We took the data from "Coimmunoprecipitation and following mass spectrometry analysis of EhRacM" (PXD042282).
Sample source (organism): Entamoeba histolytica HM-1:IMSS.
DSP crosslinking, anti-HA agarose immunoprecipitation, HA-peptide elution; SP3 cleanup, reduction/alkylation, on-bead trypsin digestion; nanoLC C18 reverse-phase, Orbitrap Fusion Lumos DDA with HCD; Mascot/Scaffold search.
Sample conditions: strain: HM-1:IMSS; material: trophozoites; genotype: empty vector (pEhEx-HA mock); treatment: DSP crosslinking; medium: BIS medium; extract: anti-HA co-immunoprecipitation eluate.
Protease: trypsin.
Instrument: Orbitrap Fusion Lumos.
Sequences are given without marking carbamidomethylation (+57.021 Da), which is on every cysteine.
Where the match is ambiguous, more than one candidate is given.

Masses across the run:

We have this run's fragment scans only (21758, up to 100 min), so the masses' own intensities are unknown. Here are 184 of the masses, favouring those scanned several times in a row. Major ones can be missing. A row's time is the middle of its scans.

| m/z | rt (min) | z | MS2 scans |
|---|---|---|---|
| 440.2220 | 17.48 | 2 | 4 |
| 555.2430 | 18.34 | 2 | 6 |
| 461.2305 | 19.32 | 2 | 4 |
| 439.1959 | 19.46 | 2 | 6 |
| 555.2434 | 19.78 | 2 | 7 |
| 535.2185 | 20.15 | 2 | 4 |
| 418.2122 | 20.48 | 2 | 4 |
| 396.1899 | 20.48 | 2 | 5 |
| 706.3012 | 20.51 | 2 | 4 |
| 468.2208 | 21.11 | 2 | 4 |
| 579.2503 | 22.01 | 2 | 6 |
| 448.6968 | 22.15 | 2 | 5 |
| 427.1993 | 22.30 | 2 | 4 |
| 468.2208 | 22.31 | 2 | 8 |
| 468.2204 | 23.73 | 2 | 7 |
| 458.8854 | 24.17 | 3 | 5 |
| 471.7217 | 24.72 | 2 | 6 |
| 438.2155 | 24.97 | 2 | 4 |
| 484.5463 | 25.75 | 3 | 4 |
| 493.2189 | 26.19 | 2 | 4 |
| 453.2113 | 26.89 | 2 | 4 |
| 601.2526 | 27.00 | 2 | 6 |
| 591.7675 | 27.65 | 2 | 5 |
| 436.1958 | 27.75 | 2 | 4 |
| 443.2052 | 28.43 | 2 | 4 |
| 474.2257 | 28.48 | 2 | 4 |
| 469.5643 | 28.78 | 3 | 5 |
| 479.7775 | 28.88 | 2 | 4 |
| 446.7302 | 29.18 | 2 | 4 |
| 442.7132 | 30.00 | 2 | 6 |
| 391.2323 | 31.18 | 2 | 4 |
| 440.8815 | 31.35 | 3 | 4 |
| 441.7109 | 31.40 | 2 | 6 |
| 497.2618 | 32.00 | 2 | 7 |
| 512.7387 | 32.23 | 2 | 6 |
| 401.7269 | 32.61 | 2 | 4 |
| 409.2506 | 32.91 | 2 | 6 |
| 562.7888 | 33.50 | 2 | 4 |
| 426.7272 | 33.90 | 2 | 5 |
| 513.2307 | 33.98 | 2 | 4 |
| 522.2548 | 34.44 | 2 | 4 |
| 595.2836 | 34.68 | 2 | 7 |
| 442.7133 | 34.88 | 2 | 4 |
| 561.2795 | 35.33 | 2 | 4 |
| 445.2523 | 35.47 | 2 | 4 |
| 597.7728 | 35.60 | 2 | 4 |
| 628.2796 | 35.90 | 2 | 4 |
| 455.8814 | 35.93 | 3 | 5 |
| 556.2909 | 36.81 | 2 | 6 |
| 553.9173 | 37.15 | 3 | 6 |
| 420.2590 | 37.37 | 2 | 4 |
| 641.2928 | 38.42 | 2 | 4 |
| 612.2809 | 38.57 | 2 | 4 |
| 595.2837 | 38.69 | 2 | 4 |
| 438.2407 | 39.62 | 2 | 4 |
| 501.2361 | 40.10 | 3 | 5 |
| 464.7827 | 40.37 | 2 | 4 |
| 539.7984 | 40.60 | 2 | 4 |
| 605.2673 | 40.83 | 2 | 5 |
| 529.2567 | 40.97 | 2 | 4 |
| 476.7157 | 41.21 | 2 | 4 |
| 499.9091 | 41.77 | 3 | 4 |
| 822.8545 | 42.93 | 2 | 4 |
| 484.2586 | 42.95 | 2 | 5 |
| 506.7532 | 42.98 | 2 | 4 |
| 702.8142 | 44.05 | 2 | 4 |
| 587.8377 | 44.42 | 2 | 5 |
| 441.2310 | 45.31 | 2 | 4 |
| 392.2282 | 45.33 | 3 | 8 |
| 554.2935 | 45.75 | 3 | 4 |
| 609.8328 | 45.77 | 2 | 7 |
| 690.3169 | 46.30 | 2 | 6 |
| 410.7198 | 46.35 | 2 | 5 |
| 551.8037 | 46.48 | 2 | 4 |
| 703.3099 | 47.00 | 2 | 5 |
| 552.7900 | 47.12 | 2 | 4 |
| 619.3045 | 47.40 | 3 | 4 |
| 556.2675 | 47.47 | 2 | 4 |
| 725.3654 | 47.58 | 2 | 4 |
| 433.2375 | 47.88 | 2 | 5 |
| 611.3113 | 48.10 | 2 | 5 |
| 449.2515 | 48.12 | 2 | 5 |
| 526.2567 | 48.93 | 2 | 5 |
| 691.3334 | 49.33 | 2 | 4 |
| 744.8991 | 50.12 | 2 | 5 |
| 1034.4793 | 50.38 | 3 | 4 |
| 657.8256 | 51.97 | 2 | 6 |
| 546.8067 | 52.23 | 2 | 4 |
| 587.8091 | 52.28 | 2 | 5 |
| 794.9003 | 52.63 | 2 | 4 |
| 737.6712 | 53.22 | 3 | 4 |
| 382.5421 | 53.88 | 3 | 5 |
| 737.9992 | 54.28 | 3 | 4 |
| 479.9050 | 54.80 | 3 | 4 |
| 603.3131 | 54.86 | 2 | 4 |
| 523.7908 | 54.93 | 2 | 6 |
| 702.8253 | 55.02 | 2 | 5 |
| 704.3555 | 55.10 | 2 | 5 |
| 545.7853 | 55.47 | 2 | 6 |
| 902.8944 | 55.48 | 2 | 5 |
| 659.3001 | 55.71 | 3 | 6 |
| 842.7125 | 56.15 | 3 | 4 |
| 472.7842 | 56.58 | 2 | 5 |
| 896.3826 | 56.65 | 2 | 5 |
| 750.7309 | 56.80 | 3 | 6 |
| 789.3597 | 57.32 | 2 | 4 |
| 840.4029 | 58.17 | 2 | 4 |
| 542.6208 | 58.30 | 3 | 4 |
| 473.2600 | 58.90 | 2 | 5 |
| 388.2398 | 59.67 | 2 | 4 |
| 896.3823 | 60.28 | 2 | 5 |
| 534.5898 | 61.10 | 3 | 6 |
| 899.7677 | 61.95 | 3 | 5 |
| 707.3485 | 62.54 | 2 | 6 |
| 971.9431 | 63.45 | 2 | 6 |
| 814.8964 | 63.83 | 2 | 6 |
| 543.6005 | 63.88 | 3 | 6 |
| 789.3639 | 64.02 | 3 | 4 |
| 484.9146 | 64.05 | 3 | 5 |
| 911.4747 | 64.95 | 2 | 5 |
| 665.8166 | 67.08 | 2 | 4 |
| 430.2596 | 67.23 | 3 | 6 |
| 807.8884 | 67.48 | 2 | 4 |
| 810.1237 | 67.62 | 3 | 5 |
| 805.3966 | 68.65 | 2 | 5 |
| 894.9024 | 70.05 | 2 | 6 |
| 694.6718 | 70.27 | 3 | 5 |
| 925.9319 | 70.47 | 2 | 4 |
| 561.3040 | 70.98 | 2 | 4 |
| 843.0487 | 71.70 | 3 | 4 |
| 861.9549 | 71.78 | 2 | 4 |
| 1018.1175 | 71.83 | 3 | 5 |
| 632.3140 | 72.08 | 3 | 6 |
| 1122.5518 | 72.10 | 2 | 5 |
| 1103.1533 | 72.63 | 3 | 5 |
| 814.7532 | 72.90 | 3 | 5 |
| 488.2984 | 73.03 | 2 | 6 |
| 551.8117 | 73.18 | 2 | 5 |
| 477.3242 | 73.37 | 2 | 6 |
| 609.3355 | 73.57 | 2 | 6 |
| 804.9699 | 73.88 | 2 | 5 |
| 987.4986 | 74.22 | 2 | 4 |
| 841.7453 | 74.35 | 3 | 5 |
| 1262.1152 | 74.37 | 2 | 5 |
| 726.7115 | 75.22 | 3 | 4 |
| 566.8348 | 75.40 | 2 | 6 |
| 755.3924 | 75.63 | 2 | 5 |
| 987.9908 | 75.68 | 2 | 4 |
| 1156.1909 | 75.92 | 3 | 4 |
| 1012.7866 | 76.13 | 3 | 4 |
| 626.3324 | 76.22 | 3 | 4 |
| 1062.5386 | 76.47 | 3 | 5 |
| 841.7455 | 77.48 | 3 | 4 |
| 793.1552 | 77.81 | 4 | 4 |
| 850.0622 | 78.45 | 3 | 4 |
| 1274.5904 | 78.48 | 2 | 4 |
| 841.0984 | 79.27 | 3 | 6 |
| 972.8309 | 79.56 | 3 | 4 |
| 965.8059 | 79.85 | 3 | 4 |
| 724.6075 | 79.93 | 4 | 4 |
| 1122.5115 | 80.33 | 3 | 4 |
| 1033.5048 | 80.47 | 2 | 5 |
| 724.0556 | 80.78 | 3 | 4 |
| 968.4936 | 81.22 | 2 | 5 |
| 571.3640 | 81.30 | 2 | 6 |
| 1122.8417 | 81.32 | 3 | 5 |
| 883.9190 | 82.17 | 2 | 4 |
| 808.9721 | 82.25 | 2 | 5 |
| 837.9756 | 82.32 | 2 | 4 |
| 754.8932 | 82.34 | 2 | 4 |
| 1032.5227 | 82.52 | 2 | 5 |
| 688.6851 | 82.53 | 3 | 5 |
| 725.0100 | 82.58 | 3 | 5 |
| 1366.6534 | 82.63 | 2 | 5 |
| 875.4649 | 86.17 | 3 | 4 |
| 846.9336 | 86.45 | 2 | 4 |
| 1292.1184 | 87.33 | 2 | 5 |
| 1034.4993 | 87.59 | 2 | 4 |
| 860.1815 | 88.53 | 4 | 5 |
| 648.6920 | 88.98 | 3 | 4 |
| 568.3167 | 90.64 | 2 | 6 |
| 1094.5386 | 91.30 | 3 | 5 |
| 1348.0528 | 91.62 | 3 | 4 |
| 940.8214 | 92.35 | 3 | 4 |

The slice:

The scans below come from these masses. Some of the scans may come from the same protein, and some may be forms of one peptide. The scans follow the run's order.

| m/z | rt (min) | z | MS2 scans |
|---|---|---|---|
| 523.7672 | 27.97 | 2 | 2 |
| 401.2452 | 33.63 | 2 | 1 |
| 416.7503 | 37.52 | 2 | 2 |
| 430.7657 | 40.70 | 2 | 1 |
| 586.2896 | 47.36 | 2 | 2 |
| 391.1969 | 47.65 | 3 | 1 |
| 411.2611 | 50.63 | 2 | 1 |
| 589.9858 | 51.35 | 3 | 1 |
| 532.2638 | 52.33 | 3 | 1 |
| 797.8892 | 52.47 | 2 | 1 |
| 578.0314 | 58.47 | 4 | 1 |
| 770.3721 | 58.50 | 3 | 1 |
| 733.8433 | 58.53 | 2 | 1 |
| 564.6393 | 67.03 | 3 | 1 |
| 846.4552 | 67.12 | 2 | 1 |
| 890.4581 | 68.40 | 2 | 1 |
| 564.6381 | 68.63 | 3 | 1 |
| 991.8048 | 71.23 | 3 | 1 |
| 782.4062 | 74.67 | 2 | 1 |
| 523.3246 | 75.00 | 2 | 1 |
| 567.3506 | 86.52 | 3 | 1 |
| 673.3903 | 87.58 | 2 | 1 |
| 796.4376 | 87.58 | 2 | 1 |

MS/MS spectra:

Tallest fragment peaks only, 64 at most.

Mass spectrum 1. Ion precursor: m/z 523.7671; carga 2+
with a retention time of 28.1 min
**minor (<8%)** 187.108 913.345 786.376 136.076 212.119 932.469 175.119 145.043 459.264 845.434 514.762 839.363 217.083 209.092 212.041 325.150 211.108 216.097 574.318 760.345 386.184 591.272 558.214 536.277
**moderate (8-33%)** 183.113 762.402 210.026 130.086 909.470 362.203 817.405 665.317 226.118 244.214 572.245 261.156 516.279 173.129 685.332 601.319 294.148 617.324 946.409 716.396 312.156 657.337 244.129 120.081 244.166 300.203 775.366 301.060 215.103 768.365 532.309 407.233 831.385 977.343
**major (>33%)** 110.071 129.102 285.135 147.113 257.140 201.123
Assigned peaks: 110.071 immonium H, 120.081 immonium F, 129.102 y1-H2O, 130.086 y1-NH3, 147.113 y1, 216.097 int TN, 244.129 y2-NH3, 257.140 a2, 261.156 y2, 285.135 b2, 362.203 y3, 386.184 b3, 514.762 p-H2O^2, 532.309 y5, 572.245 b5, 657.337 a6, 685.332 b6, 762.402 y7, 768.365 b7-H2O, 786.376 b7, 909.470 y8
Best match: HFTEGITNK
Probability: 99%
Close rivals: none
From: ethanolamine kinase (EHI_152340, C4LSS1)

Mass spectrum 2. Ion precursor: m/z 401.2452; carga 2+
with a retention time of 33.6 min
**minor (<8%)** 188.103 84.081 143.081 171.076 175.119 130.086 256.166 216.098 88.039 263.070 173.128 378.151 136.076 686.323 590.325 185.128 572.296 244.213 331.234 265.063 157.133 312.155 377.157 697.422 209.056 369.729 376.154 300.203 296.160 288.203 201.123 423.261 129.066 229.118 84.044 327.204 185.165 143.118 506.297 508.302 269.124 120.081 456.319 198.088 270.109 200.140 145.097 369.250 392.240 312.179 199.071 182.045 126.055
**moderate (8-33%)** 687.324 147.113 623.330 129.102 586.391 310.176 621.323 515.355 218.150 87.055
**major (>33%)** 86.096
Assigned peaks: 84.081 immonium K-NH3, 86.096 immonium L/I, 87.055 a1, 129.102 y1-H2O, 130.086 y1-NH3, 147.113 y1, 157.133 int AI-CO, 185.128 int AI, 188.103 a2, 198.088 b2-H2O, 199.071 b2-NH3, 200.140 y2-H2O, 201.123 y2-NH3, 216.098 b2, 218.150 y2, 256.166 int AIA, 269.124 b3-H2O, 270.109 b3-NH3, 331.234 y3, 369.250 int AIAI, 392.240 p-H2O^2, 515.355 y5, 586.391 y6
Best match: NTAIAIAK
Probability: 99%
Close rivals: none
From: ethanolamine kinase (EHI_152340, C4LSS1)

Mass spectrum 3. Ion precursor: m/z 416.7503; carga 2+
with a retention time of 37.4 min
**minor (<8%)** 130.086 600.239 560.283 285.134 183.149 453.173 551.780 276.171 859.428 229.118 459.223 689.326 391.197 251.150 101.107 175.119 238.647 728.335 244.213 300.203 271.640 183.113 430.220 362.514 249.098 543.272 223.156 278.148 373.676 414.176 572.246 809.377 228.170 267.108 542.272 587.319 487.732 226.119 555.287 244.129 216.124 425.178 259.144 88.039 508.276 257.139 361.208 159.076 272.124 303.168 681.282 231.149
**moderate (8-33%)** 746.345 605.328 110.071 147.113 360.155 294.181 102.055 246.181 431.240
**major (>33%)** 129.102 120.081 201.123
Assigned peaks: 88.039 immonium D, 101.107 a1, 120.081 immonium F, 129.102 y1-H2O, 130.086 y1-NH3, 147.113 y1, 228.170 b2, 246.181 y2, 303.168 y5^2, 360.155 int PFD, 361.208 y3, 459.223 int VPFD, 508.276 y4, 587.319 b5, 605.328 y5
Best match: KVPFDVK
Probability: 99%
Close rivals: none
From: ethanolamine kinase (EHI_152340, C4LSS1)

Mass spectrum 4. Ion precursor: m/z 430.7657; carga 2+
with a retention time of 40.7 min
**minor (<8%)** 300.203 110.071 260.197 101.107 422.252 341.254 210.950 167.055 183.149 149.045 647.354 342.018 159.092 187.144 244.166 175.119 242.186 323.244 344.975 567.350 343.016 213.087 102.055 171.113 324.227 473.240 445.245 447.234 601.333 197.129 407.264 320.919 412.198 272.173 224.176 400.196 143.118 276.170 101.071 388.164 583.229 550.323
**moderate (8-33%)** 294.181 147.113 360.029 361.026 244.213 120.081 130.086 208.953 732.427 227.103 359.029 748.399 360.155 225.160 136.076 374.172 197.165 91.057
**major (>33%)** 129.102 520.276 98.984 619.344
Assigned peaks: 101.107 a1, 102.055 immonium E, 120.081 immonium F, 129.102 y1-H2O, 130.086 y1-NH3, 147.113 y1, 224.176 b2-H2O, 225.160 b2-NH3, 242.186 b2, 276.170 y2-H2O, 294.181 y2, 323.244 b3-H2O, 324.227 b3-NH3, 341.254 b3, 374.172 int PEF, 422.252 p-NH3^2, 473.240 int VPEF, 520.276 y4, 550.323 b5-NH3, 567.350 b5, 601.333 y5-H2O, 619.344 y5, 732.427 y6
Best match: KLVPEFK
Probability: 99%
Close rivals: none
From: ethanolamine kinase (EHI_152340, C4LSS1)

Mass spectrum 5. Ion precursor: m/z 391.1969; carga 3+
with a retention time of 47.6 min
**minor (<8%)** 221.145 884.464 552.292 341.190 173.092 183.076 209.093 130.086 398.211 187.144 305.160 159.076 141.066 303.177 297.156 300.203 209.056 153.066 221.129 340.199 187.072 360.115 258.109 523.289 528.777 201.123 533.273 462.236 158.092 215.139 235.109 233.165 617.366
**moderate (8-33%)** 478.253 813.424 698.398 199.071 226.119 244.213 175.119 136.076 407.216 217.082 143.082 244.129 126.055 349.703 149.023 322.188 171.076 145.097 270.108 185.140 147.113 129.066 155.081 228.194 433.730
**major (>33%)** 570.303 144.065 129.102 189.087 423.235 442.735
Assigned peaks: 143.082 int AA, 145.097 int TA-CO, 155.081 int TA-H2O, 158.092 y1-NH3, 159.076 int AD-CO, 173.092 int TA, 175.119 y1, 187.072 int AD, 189.087 a2, 199.071 b2-H2O, 217.082 b2, 244.129 int DK, 258.109 int AAD, 270.108 b3-H2O, 305.160 y2-NH3, 322.188 y2, 341.190 y5-NH3^2, 349.703 y5^2, 398.211 y6-H2O^2, 407.216 y6^2, 423.235 y3, 433.730 y7-H2O^2, 442.735 y7^2, 462.236 int ADKF, 478.253 y8^2, 528.777 y9^2, 552.292 y4-H2O, 570.303 y4, 698.398 y5, 813.424 y6, 884.464 y7
Best match: DTAADKFTFR
Probability: 99%
Close rivals: none
From: ethanolamine kinase (EHI_152340, C4LSS1)

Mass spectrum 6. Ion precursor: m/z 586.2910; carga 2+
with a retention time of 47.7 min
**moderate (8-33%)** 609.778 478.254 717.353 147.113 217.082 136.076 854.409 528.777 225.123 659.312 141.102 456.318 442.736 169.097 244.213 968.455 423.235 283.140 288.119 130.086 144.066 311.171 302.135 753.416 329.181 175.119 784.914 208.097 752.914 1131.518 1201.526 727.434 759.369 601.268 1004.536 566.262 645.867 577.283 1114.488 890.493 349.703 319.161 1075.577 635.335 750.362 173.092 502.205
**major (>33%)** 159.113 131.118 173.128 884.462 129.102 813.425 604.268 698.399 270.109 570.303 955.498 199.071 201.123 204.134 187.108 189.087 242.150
Same neutral mass as scan 5, at another charge and at about the same time. Recurring here: that scan's y4, y5, y5^2, y6, y7, y7^2, y8^2 and y9^2.
Assigned peaks: 175.119 y1, 189.087 a2, 199.071 b2-H2O, 217.082 b2, 270.109 b3-H2O, 288.119 b3, 349.703 y5^2, 423.235 y3, 442.736 y7^2, 478.254 y8^2, 528.777 y9^2, 570.303 y4, 577.283 p-H2O^2, 698.399 y5, 813.425 y6, 884.462 y7, 955.498 y8
Best match: DTAADKFTFR
Probability: 99%
Close rivals: none
From: ethanolamine kinase (EHI_152340, C4LSS1)
Likely co-fragmented peptide: LQSIVSYNHLGNNDGK, charge 3, m/z 586.96; its peaks: 147.113 y1, 204.134 y2, 242.150 b2, 319.161 y3, 329.181 b3, 604.268 y6, 717.353 y7, 854.409 y8, 968.455 y9, 1131.518 y10

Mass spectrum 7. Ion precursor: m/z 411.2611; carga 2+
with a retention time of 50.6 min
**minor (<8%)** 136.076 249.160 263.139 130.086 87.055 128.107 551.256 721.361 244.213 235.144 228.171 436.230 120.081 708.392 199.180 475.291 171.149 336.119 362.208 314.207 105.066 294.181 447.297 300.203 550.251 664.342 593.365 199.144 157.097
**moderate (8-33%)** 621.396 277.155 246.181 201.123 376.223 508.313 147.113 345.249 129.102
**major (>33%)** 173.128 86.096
Assigned peaks: 86.096 immonium L/I, 129.102 y1-H2O, 130.086 y1-NH3, 136.076 immonium Y, 147.113 y1, 171.149 int VV-CO, 173.128 a2, 199.144 int VV, 201.123 b2, 228.171 y2-H2O, 235.144 int YV-CO, 246.181 y2, 249.160 int IY-CO, 263.139 int YV, 277.155 int IY, 314.207 b3, 345.249 y3, 362.208 int YVV, 376.223 int IYV, 475.291 int IYVV, 508.313 y4, 621.396 y5
Best match: SIIYVVK
Probability: 99%
Close rivals: none
From: ethanolamine kinase (EHI_152340, C4LSS1)

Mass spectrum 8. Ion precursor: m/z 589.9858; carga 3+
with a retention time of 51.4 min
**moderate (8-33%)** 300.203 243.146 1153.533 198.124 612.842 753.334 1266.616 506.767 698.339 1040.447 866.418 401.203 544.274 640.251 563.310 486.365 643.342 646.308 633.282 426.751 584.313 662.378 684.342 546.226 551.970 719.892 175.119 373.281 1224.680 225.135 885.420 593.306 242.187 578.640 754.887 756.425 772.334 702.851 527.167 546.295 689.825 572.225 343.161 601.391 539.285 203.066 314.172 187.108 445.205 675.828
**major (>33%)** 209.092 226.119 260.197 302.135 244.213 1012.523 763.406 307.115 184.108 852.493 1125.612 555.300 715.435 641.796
Assigned peaks: 203.066 int SD, 225.135 b2-H2O, 226.119 b2-NH3, 242.187 y2-H2O, 243.146 b2, 260.197 y2, 302.135 int SDV, 314.172 int DVV, 343.161 int NDL, 373.281 y3, 401.203 int SDVV, 426.751 y7^2, 445.205 b4, 486.365 y4, 506.767 y8^2, 527.167 int CHND, 544.274 b5, 551.970 y14^3, 563.310 y9^2, 584.313 p-NH3^3, 601.391 y5, 612.842 y10^2, 633.282 b11-NH3^2, 641.796 b11^2, 643.342 b6, 662.378 y11^2, 689.825 b12-NH3^2, 698.339 b12^2, 715.435 y6, 719.892 y12^2, 754.887 b13^2, 756.425 b7, 763.406 y13^2, 852.493 y7, 1012.523 y8, 1125.612 y9, 1224.680 y10
Best match: NKSDVVLCHNDLLLK
Probability: 99%
Close rivals: none
From: ethanolamine kinase (EHI_152340, C4LSS1)

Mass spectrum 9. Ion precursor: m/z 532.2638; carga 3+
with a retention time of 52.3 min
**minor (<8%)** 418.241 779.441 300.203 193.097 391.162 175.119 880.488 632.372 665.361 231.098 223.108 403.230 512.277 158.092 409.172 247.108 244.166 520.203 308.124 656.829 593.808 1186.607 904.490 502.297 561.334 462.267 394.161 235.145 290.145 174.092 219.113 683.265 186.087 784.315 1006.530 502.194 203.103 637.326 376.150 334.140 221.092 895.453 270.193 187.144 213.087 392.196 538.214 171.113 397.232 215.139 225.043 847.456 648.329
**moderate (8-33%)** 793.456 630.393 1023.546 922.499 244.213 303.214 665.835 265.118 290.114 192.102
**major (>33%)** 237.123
Assigned peaks: 193.097 int YG-CO, 203.103 int TE-CO, 213.087 int TE-H2O, 221.092 int YG, 231.098 int TE, 237.123 a2, 247.108 b2-H2O, 265.118 b2, 290.114 int YGS-H2O, 303.214 y2, 308.124 int YGS, 376.150 int YTE-H2O, 391.162 b4-H2O, 394.161 int YTE, 397.232 y6^2, 409.172 b4, 418.241 y3, 512.277 y8^2, 593.808 y9^2, 630.393 y5, 637.326 y10^2, 656.829 y11-H2O^2, 665.835 y11^2, 784.315 b7-H2O, 793.456 y6, 904.490 y7-H2O, 922.499 y7, 1023.546 y8, 1186.607 y9
Best match: TYGSYTEYVIDRK
Probability: 99%
Close rivals: none
From: ethanolamine kinase (EHI_152340, C4LSS1)

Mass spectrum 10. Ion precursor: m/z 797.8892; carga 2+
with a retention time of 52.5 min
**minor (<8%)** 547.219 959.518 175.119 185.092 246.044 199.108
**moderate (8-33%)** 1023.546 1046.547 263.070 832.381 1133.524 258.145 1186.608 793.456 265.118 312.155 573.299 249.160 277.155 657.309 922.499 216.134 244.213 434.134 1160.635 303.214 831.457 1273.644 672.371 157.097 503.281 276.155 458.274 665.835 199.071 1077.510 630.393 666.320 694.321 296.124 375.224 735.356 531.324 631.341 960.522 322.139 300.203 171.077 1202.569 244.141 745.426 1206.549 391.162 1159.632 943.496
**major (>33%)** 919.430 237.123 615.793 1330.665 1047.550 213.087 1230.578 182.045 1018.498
The same neutral mass as scan 9, at another charge and at about the same time. The peaks in common include that scan's b2, y2, y5, y6, y7, y8, y9 and y11^2.
Assigned peaks: 237.123 a2, 265.118 b2, 303.214 y2, 322.139 b3, 391.162 b4-H2O, 531.324 y4, 630.393 y5, 665.835 y11^2, 793.456 y6, 922.499 y7, 1023.546 y8, 1186.608 y9, 1273.644 y10, 1330.665 y11
Best match: TYGSYTEYVIDRK
Probability: 99%
Close rivals: none
From: ethanolamine kinase (EHI_152340, C4LSS1)
Likely co-fragmented peptide: DM[+15.9949]GNLSQSLQQVEK, charge 2, m/z 796.88; its peaks: 263.070 b2, 276.155 y2, 375.224 y3, 434.134 b4, 503.281 y4, 547.219 b5, 631.341 y5, 831.457 y7, 959.518 y8, 1046.547 y9, 1159.632 y10

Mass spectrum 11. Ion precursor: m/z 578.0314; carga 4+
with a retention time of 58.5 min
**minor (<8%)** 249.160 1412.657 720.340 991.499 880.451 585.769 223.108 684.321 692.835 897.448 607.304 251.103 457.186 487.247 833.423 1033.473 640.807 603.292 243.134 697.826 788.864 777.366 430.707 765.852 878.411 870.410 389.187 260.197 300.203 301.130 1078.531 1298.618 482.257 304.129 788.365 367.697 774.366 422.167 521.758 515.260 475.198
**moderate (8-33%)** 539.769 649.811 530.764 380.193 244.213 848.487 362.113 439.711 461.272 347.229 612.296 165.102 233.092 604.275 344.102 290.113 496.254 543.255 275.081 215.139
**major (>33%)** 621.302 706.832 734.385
Assigned peaks: 215.139 a2, 223.108 int SY-CO, 233.092 int SY-H2O, 243.134 b2, 251.103 int SY, 260.197 y2, 275.081 int CN, 301.130 int HY, 344.102 int CNS-H2O, 347.229 y3, 362.113 int CNS, 367.697 y6^2, 380.193 b3, 389.187 b6^2, 422.167 int SYGN, 430.707 b7-H2O^2, 439.711 b7^2, 461.272 y4, 475.198 int LCNS, 487.247 b8-H2O^2, 496.254 b8^2, 515.260 a4, 530.764 b9-H2O^2, 539.769 b9^2, 543.255 b4, 603.292 y5-H2O, 604.275 y5-NH3, 612.296 b10-H2O^2, 621.302 y5, 640.807 b11-H2O^2, 649.811 b11^2, 697.826 b12-H2O^2, 706.832 b12^2, 734.385 y6, 777.366 b6, 788.365 b13^2, 788.864 b13^2 iso1, 878.411 b7, 897.448 y7, 991.499 b8, 1078.531 b9, 1298.618 b11, 1412.657 b12
Best match: LEHYPHTISYGNYLCNSLK
Probability: 99%
Close rivals: none
From: ethanolamine kinase (EHI_152340, C4LSS1)

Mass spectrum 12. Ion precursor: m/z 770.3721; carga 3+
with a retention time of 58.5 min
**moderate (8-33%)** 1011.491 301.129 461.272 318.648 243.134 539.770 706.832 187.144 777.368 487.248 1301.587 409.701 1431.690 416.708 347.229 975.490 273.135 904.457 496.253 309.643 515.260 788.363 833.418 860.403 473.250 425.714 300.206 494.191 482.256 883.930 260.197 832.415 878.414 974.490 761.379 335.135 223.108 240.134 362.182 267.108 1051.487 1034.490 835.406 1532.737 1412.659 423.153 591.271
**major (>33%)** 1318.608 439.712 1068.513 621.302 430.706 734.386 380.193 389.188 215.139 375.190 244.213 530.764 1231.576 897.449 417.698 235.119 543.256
The same neutral mass as scan 11, in a different charge state and at about the same time. Recurring here: scan 11's b12^2, b13^2, y2, y3, y4, y5, y6 and y7.
Assigned peaks: 215.139 a2, 235.119 int PH, 243.134 b2, 260.197 y2, 267.108 int EH, 273.135 int HY-CO, 301.129 int HY, 335.135 int YGN, 347.229 y3, 362.182 b3-H2O, 380.193 b3, 389.188 b6^2, 430.706 b7-H2O^2, 439.712 b7^2, 461.272 y4, 487.248 b8-H2O^2, 496.253 b8^2, 515.260 a4, 530.764 b9-H2O^2, 539.770 b9^2, 543.256 b4, 621.302 y5, 706.832 b12^2, 734.386 y6, 777.368 b6, 788.363 b13^2, 835.406 y14^2, 860.403 b7-H2O, 878.414 b7, 883.930 y15^2, 897.449 y7, 1011.491 y8, 1051.487 y9-NH3, 1068.513 y9, 1231.576 y10, 1301.587 y11-NH3, 1318.608 y11, 1412.659 b12, 1431.690 y12, 1532.737 y13
Best match: LEHYPHTISYGNYLCNSLK
Probability: 99%
Close rivals: none
From: ethanolamine kinase (EHI_152340, C4LSS1)

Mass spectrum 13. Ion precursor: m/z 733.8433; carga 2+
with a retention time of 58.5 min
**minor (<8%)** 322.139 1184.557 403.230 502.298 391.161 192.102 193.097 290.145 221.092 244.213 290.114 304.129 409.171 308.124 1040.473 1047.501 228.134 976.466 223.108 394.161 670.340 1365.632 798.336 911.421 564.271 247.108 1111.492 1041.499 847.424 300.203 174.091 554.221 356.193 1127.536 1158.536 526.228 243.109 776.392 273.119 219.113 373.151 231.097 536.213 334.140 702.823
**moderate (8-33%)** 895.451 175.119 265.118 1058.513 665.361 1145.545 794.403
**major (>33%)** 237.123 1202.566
Compared with scan 10, the neutral mass is about 128.09 Da lighter. Recurring here: scan 10's b2 and b3. Moved by the same mass: that scan's y2 to 175.119 (y1 here), y4 to 403.230 (y3 here), y5 to 502.298 (y4 here), y6 to 665.361 (y5 here), y7 to 794.403 (y6 here).
Assigned peaks: 175.119 y1, 193.097 int YG-CO, 221.092 int YG, 231.097 int TE, 237.123 a2, 247.108 b2-H2O, 265.118 b2, 273.119 y2-NH3, 290.114 int YGS-H2O, 290.145 y2, 304.129 b3-H2O, 308.124 int YGS, 322.139 b3, 391.161 b4-H2O, 394.161 int YTE, 403.230 y3, 409.171 b4, 502.298 y4, 554.221 b5-H2O, 564.271 y9-H2O^2, 665.361 y5, 776.392 y6-H2O, 794.403 y6, 895.451 y7, 1058.513 y8, 1127.536 y9-H2O, 1145.545 y9, 1184.557 y10-H2O, 1202.566 y10, 1365.632 y11
Best match: TYGSYTEYVIDR
Probability: 99%
Close rivals: none
From: ethanolamine kinase (EHI_152340, C4LSS1)

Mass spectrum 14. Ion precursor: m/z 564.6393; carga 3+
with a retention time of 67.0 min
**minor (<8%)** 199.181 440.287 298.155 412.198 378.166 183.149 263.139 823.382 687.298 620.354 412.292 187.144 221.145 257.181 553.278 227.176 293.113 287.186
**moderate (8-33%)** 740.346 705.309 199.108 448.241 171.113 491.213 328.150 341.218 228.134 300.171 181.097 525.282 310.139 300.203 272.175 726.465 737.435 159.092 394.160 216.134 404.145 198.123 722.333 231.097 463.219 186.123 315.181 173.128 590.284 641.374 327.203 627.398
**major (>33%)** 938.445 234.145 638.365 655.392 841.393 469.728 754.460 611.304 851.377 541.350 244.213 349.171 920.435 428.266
Assigned peaks: 159.092 immonium W, 171.113 int PT-CO, 181.097 int PT-H2O, 199.108 int PT, 199.181 int II-CO, 216.134 y2-H2O, 227.176 int II, 228.134 int IN, 231.097 int TE, 234.145 y2, 263.139 int YV, 272.175 int WI-CO, 287.186 a2, 293.113 int EY, 298.155 b2-NH3, 300.171 int WI, 310.139 int PTE-H2O, 315.181 b2, 327.203 int INV, 328.150 int PTE, 341.218 int IIN, 349.171 y3, 378.166 int YVD, 394.160 int TEY, 412.198 y7-H2O^2, 428.266 b3, 440.287 int IINV, 448.241 y4, 469.728 y8^2, 491.213 int PTEY, 541.350 b4, 590.284 int PTEYV, 611.304 y5, 627.398 a5, 638.365 b5-NH3, 655.392 b5, 705.309 int PTEYVD, 722.333 y6-H2O, 726.465 a6, 737.435 b6-NH3, 740.346 y6, 754.460 b6, 823.382 y7-H2O, 841.393 y7, 920.435 y8-H2O, 938.445 y8
Best match: KWIINVPTEYVDSK
Probability: 99%
Close rivals: none
From: ethanolamine kinase (EHI_152340, C4LSS1)

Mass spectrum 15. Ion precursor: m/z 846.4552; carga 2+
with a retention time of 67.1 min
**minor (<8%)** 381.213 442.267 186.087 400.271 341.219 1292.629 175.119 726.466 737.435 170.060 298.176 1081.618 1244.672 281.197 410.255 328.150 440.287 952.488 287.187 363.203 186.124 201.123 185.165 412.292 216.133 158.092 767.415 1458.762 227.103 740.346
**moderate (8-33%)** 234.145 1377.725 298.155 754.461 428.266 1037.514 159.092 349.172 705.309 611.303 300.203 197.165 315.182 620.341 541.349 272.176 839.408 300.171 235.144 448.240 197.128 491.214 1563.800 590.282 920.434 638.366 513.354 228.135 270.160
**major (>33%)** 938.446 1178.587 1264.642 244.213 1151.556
Same neutral mass as scan 14, at another charge and at about the same time. The peaks in common include scan 14's b4, b6, y2, y3, y4, y5, y6 and y8.
Assigned peaks: 159.092 immonium W, 197.128 int VP, 216.133 y2-H2O, 228.135 int IN, 234.145 y2, 272.176 int WI-CO, 287.187 a2, 298.155 b2-NH3, 298.176 int VPT, 300.171 int WI, 315.182 b2, 328.150 int PTE, 341.219 int IIN, 349.172 y3, 400.271 a3, 410.255 b3-H2O, 428.266 b3, 440.287 int IINV, 448.240 y4, 491.214 int PTEY, 513.354 a4, 541.349 b4, 590.282 int PTEYV, 611.303 y5, 638.366 b5-NH3, 705.309 int PTEYVD, 726.466 a6, 737.435 b6-NH3, 740.346 y6, 754.461 b6, 920.434 y8-H2O, 938.446 y8, 1037.514 y9, 1151.556 y10, 1244.672 b10, 1264.642 y11, 1377.725 y12, 1458.762 b12, 1563.800 y13
Best match: KWIINVPTEYVDSK
Probability: 99%
Close rivals: none
From: ethanolamine kinase (EHI_152340, C4LSS1)

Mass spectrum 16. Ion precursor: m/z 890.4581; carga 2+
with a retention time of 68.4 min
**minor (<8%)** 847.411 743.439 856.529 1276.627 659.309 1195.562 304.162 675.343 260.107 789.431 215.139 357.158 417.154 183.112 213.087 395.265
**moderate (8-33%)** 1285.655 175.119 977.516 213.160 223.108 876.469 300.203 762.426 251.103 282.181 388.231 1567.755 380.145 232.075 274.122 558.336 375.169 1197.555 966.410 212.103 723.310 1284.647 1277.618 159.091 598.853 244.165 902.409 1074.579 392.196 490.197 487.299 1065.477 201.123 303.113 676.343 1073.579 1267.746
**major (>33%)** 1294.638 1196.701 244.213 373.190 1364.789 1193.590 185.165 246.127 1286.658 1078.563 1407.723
Assigned peaks: 175.119 y1, 185.165 a2, 213.160 b2, 215.139 int IT, 246.127 int CI-CO, 260.107 int VC, 274.122 int CI, 357.158 int CIT-H2O, 373.190 b3, 375.169 int CIT, 388.231 y3, 487.299 y4, 490.197 int CITD, 558.336 y5, 762.426 y7, 876.469 y8, 977.516 y9, 1078.563 y10, 1193.590 y11, 1276.627 y12-H2O, 1277.618 y12-NH3, 1294.638 y12, 1407.723 y13, 1567.755 y14
Best match: LVCITDTTNGFAVNVR
Probability: 99%
Close rivals: none
From: ethanolamine kinase (EHI_152340, C4LSS1)
Likely co-fragmented peptide: ACANPAPGSVILLENVR, charge 2, m/z 890.97; its peaks: 232.075 b2, 303.113 b3, 417.154 b4, 743.439 y6, 856.529 y7, 1196.701 y11, 1364.789 y13

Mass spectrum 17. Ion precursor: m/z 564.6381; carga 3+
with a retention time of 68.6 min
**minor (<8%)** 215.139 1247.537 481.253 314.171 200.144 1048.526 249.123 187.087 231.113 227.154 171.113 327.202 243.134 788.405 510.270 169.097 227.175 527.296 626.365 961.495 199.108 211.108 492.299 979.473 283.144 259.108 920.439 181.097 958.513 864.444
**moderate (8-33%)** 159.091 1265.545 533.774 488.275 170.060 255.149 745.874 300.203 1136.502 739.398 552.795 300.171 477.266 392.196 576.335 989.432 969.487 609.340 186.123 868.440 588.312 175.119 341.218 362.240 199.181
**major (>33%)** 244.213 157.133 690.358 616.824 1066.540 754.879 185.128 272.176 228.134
Assigned peaks: 159.091 immonium W, 272.176 a2, 300.171 b2, 327.202 int INV, 341.218 int IIN, 362.240 y3, 477.266 y4, 510.270 b4-NH3, 527.296 b4, 533.774 y9^2, 576.335 y5, 609.340 b5-NH3, 626.365 b5, 739.398 y6, 868.440 y7, 969.487 y8, 1048.526 y9-H2O, 1066.540 y9
Best match: WIINVPTEYVDSKK
Probability: 99%
Close rivals: none
From: ethanolamine kinase (EHI_152340, C4LSS1)

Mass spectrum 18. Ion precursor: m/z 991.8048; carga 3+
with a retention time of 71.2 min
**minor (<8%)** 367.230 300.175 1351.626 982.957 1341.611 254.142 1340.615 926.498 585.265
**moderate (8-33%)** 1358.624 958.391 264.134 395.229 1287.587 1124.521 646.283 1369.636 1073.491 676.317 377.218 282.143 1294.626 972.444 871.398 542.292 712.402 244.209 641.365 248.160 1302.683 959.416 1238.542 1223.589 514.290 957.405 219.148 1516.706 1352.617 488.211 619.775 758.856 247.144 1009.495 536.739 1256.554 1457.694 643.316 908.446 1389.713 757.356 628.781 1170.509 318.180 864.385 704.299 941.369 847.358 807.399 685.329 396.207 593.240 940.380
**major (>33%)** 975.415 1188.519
Assigned peaks: 219.148 int FV-CO, 247.144 int FV, 248.160 y2, 264.134 int PSP-H2O, 282.143 int PSP, 318.180 int FVA, 377.218 y3-H2O, 395.229 y3, 641.365 int PPSLFV, 643.316 y5, 646.283 b6, 704.299 int PNYSNQ, 757.356 y6, 807.399 y7-CH4SO, 847.358 b8, 871.398 y7, 908.446 y8-CH4SO, 957.405 b9-H2O, 958.391 b9-NH3, 972.444 y8, 975.415 b9, 1009.495 y9-CH4SO, 1073.491 y9, 1124.521 y10-CH4SO, 1170.509 y10-H2O, 1188.519 y10, 1223.589 y11-CH4SO, 1238.542 b12-H2O, 1256.554 b12, 1287.587 y11, 1294.626 y12-CH4SO, 1340.615 y12-H2O, 1341.611 y12-H2O iso1, 1352.617 b13-NH3, 1358.624 y12, 1369.636 b13, 1457.694 y13, 1516.706 b14
Best match: SPSPNYSNQPPSLFVAVDTTNNTM[+15.9949]FTK
Probability: 90%
Close rivals: PSSPNYSNQPPSLFVAVDTTNNTM[+15.9949]FTK, 5%
From: ethanolamine kinase (EHI_152340, C4LSS1)

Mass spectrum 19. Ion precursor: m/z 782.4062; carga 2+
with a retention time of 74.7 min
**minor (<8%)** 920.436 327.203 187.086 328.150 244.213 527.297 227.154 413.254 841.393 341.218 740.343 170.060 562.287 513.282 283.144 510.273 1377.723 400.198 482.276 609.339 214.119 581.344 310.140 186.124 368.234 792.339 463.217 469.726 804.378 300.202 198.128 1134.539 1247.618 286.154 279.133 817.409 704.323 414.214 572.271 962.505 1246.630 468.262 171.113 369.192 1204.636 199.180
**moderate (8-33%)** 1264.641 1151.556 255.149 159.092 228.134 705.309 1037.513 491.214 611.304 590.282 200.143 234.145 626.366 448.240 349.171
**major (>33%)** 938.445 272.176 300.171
Relative to scan 17, the neutral mass is about 128.09 Da lighter. The peaks in common include scan 17's b2, b4 and b5. Moved by the same mass: scan 17's y3 to 234.145 (y2 here), y4 to 349.171 (y3 here), y5 to 448.240 (y4 here), y6 to 611.304 (y5 here), y7 to 740.343 (y6 here).
Assigned peaks: 159.092 immonium W, 186.124 int NV-CO, 214.119 int NV, 228.134 int IN, 234.145 y2, 272.176 a2, 300.171 b2, 310.140 int PTE-H2O, 327.203 int INV, 328.150 int PTE, 341.218 int IIN, 349.171 y3, 413.254 b3, 448.240 y4, 469.726 y8^2, 491.214 int PTEY, 510.273 b4-NH3, 527.297 b4, 590.282 int PTEYV, 609.339 b5-NH3, 611.304 y5, 626.366 b5, 705.309 int PTEYVD, 740.343 y6, 841.393 y7, 920.436 y8-H2O, 938.445 y8, 1037.513 y9, 1134.539 y10-NH3, 1151.556 y10, 1246.630 y11-H2O, 1247.618 y11-NH3, 1264.641 y11, 1377.723 y12
Best match: WIINVPTEYVDSK
Probability: 99%
Close rivals: none
From: ethanolamine kinase (EHI_152340, C4LSS1)

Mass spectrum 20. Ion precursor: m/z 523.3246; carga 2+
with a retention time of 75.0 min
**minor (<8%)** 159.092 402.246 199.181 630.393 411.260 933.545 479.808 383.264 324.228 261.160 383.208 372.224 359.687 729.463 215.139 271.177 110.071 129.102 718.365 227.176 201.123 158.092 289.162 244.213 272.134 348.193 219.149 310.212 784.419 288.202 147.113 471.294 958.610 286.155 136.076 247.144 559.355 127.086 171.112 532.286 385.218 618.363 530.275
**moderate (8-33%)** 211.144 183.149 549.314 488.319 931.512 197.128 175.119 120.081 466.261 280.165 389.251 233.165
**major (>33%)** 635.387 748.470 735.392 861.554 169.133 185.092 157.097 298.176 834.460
Assigned peaks: 120.081 immonium F, 157.097 a2, 158.092 y1-NH3, 175.119 y1, 185.092 b2, 197.128 int TL-H2O, 199.181 int LL-CO, 201.123 int VT, 215.139 int TL, 219.149 int FV-CO, 227.176 int LL, 233.165 int LF-CO, 247.144 int FV, 261.160 int LF, 271.177 y2-NH3, 280.165 b3-H2O, 288.202 y2, 298.176 b3, 324.228 int PLL, 348.193 int FVT, 372.224 y3-NH3, 383.264 a4, 389.251 y3, 411.260 b4, 471.294 y4-NH3, 479.808 y8^2, 488.319 y4, 618.363 y5-NH3, 635.387 y5, 748.470 y6, 861.554 y7, 958.610 y8
Best match: SPLLFVTLR
Probability: 99%
Close rivals: none
From: ethanolamine kinase (EHI_152340, C4LSS1)
Likely co-fragmented peptide: IPVWFLNR, charge 2, m/z 522.80; its peaks: 211.144 b2, 289.162 y2, 310.212 b3, 402.246 y3, 549.314 y4, 735.392 y5, 834.460 y6, 931.512 y7

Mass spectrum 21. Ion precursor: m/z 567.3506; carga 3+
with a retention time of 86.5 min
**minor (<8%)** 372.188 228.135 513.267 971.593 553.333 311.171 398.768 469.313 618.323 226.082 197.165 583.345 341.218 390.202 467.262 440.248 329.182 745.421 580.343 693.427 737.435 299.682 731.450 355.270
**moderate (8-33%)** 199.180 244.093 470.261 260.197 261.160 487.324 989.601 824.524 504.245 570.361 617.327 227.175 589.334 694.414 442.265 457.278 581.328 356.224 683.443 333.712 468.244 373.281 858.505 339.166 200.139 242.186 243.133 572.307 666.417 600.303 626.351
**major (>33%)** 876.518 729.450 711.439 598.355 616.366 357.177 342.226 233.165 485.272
Assigned peaks: 199.180 a2, 200.139 int NI-CO, 226.082 int NE-H2O, 227.175 b2, 228.135 int NI, 233.165 int IF-CO, 242.186 y2-H2O, 243.133 int EL, 244.093 int NE, 260.197 y2, 261.160 int IF, 299.682 b5^2, 339.166 int NEL-H2O, 341.218 int NIL, 355.270 b3, 356.224 b6^2, 357.177 int NEL, 372.188 int KNE, 373.281 y3, 390.202 int FLE, 469.313 b4, 470.261 int NELI, 485.272 int LKNE, 487.324 y4, 504.245 int FLEN, 570.361 a5, 580.343 b5-H2O, 581.328 b5-NH3, 598.355 b5, 616.366 y5, 683.443 a6, 693.427 b6-H2O, 694.414 b6-NH3, 711.439 b6, 729.450 y6, 737.435 y12^2, 824.524 b7, 858.505 y7-H2O, 876.518 y7, 971.593 b8, 989.601 y8
Best match: ILKNELIFLENILK
Probability: 99%
Close rivals: none
From: ethanolamine kinase (EHI_152340, C4LSS1)

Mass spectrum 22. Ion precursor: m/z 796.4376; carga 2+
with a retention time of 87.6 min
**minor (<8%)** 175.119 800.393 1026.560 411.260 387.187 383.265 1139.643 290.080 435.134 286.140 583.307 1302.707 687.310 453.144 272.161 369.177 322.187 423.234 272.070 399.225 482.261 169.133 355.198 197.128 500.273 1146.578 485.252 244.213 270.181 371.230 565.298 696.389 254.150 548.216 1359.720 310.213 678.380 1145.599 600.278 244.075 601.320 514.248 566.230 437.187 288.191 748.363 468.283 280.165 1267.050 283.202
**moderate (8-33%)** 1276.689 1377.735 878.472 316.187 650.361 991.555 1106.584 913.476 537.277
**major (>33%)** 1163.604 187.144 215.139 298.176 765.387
Assigned peaks: 175.119 y1, 187.144 a2, 197.128 b2-H2O, 215.139 b2, 254.150 int TIG-H2O, 272.161 int TIG, 286.140 int IGD, 288.191 a3, 298.176 b3-H2O, 316.187 b3, 322.187 y2, 387.187 int TIGD, 399.225 int IGDL, 411.260 b4-H2O, 423.234 y3, 468.283 b5-H2O, 537.277 y4, 583.307 b6-H2O, 601.320 b6, 650.361 y5, 696.389 b7-H2O, 748.363 y6-NH3, 765.387 y6, 878.472 y7, 991.555 y8, 1106.584 y9, 1145.599 y10-H2O, 1146.578 y10-NH3, 1163.604 y10, 1276.689 y11, 1359.720 y12-H2O, 1377.735 y12
Best match: TLTIGDLIDLNTFR
Probability: 99%
Close rivals: none
From: ethanolamine kinase (EHI_152340, C4LSS1)

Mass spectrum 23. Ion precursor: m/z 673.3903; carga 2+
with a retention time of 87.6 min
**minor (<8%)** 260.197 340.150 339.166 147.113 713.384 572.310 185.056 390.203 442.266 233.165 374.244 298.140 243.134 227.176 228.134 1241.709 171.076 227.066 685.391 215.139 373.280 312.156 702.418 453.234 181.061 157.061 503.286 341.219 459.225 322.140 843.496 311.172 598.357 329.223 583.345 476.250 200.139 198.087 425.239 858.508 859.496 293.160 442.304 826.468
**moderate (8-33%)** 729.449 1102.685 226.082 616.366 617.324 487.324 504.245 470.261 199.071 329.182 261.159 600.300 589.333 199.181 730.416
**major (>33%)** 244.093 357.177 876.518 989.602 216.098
Compared with scan 21, this peptide measures about 354.26 Da lighter. Shared peaks include that scan's y2, y3, y4, y5, y6, y7 and y8. Shifted by that mass: that scan's b5 to 244.093 (b2 here), b6 to 357.177 (b3 here), b7 to 470.261 (b4 here), b8 to 617.324 (b5 here).
Assigned peaks: 147.113 y1, 199.181 int LI-CO, 200.139 int NI-CO, 215.139 int EL-CO, 216.098 a2, 226.082 b2-H2O, 227.066 b2-NH3, 227.176 int LI, 228.134 int NI, 233.165 int IF-CO, 243.134 int EL, 244.093 b2, 260.197 y2, 261.159 int IF, 329.182 a3, 339.166 b3-H2O, 340.150 b3-NH3, 341.219 int NIL, 357.177 b3, 373.280 y3, 374.244 int LIF, 390.203 int FLE, 442.266 a4, 453.234 b4-NH3, 470.261 b4, 487.324 y4, 503.286 int ELIF, 504.245 int FLEN, 589.333 a5, 598.357 y5-H2O, 600.300 b5-NH3, 616.366 y5, 617.324 b5, 702.418 a6, 713.384 b6-NH3, 729.449 y6, 730.416 b6, 858.508 y7-H2O, 859.496 y7-NH3, 876.518 y7, 989.602 y8, 1102.685 y9
Best match: NELIFLENILK
Probability: 99%
Close rivals: none
From: ethanolamine kinase (EHI_152340, C4LSS1)

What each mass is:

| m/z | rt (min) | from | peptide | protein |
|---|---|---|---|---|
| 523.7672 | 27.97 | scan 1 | HFTEGITNK | ethanolamine kinase (C4LSS1) |
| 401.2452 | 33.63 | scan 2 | NTAIAIAK | ethanolamine kinase (C4LSS1) |
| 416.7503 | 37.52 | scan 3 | KVPFDVK | ethanolamine kinase (C4LSS1) |
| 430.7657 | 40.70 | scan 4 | KLVPEFK | ethanolamine kinase (C4LSS1) |
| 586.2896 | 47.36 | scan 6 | DTAADKFTFR | ethanolamine kinase (C4LSS1) |
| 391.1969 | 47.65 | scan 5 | DTAADKFTFR | ethanolamine kinase (C4LSS1) |
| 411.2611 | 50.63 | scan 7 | SIIYVVK | ethanolamine kinase (C4LSS1) |
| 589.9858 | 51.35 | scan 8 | NKSDVVLCHNDLLLK | ethanolamine kinase (C4LSS1) |
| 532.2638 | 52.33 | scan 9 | TYGSYTEYVIDRK | ethanolamine kinase (C4LSS1) |
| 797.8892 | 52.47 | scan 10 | TYGSYTEYVIDRK | ethanolamine kinase (C4LSS1) |
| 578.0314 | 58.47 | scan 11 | LEHYPHTISYGNYLCNSLK | ethanolamine kinase (C4LSS1) |
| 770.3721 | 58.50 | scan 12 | LEHYPHTISYGNYLCNSLK | ethanolamine kinase (C4LSS1) |
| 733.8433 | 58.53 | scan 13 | TYGSYTEYVIDR | ethanolamine kinase (C4LSS1) |
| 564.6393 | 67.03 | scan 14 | KWIINVPTEYVDSK | ethanolamine kinase (C4LSS1) |
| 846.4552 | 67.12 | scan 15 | KWIINVPTEYVDSK | ethanolamine kinase (C4LSS1) |
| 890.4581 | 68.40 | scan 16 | LVCITDTTNGFAVNVR | ethanolamine kinase (C4LSS1) |
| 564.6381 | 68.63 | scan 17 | WIINVPTEYVDSKK | ethanolamine kinase (C4LSS1) |
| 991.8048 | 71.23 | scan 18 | SPSPNYSNQPPSLFVAVDTTNNTM[+15.9949]FTK | ethanolamine kinase (C4LSS1) |
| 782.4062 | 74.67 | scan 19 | WIINVPTEYVDSK | ethanolamine kinase (C4LSS1) |
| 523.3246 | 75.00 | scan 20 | SPLLFVTLR | ethanolamine kinase (C4LSS1) |
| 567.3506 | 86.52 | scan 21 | ILKNELIFLENILK | ethanolamine kinase (C4LSS1) |
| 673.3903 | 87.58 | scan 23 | NELIFLENILK | ethanolamine kinase (C4LSS1) |
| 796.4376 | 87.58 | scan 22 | TLTIGDLIDLNTFR | ethanolamine kinase (C4LSS1) |

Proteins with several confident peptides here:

- Scans 1, 2, 3, 4, 5, 6, 7, 8, 9, 10, 11, 12, 13, 14, 15, 16, 17, 18, 19, 20, 21, 22 and 23: 19 peptides of ethanolamine kinase (EHI_152340, C4LSS1). These scans cover residues 21-128, 159-180 and 191-249 of its 383 residues.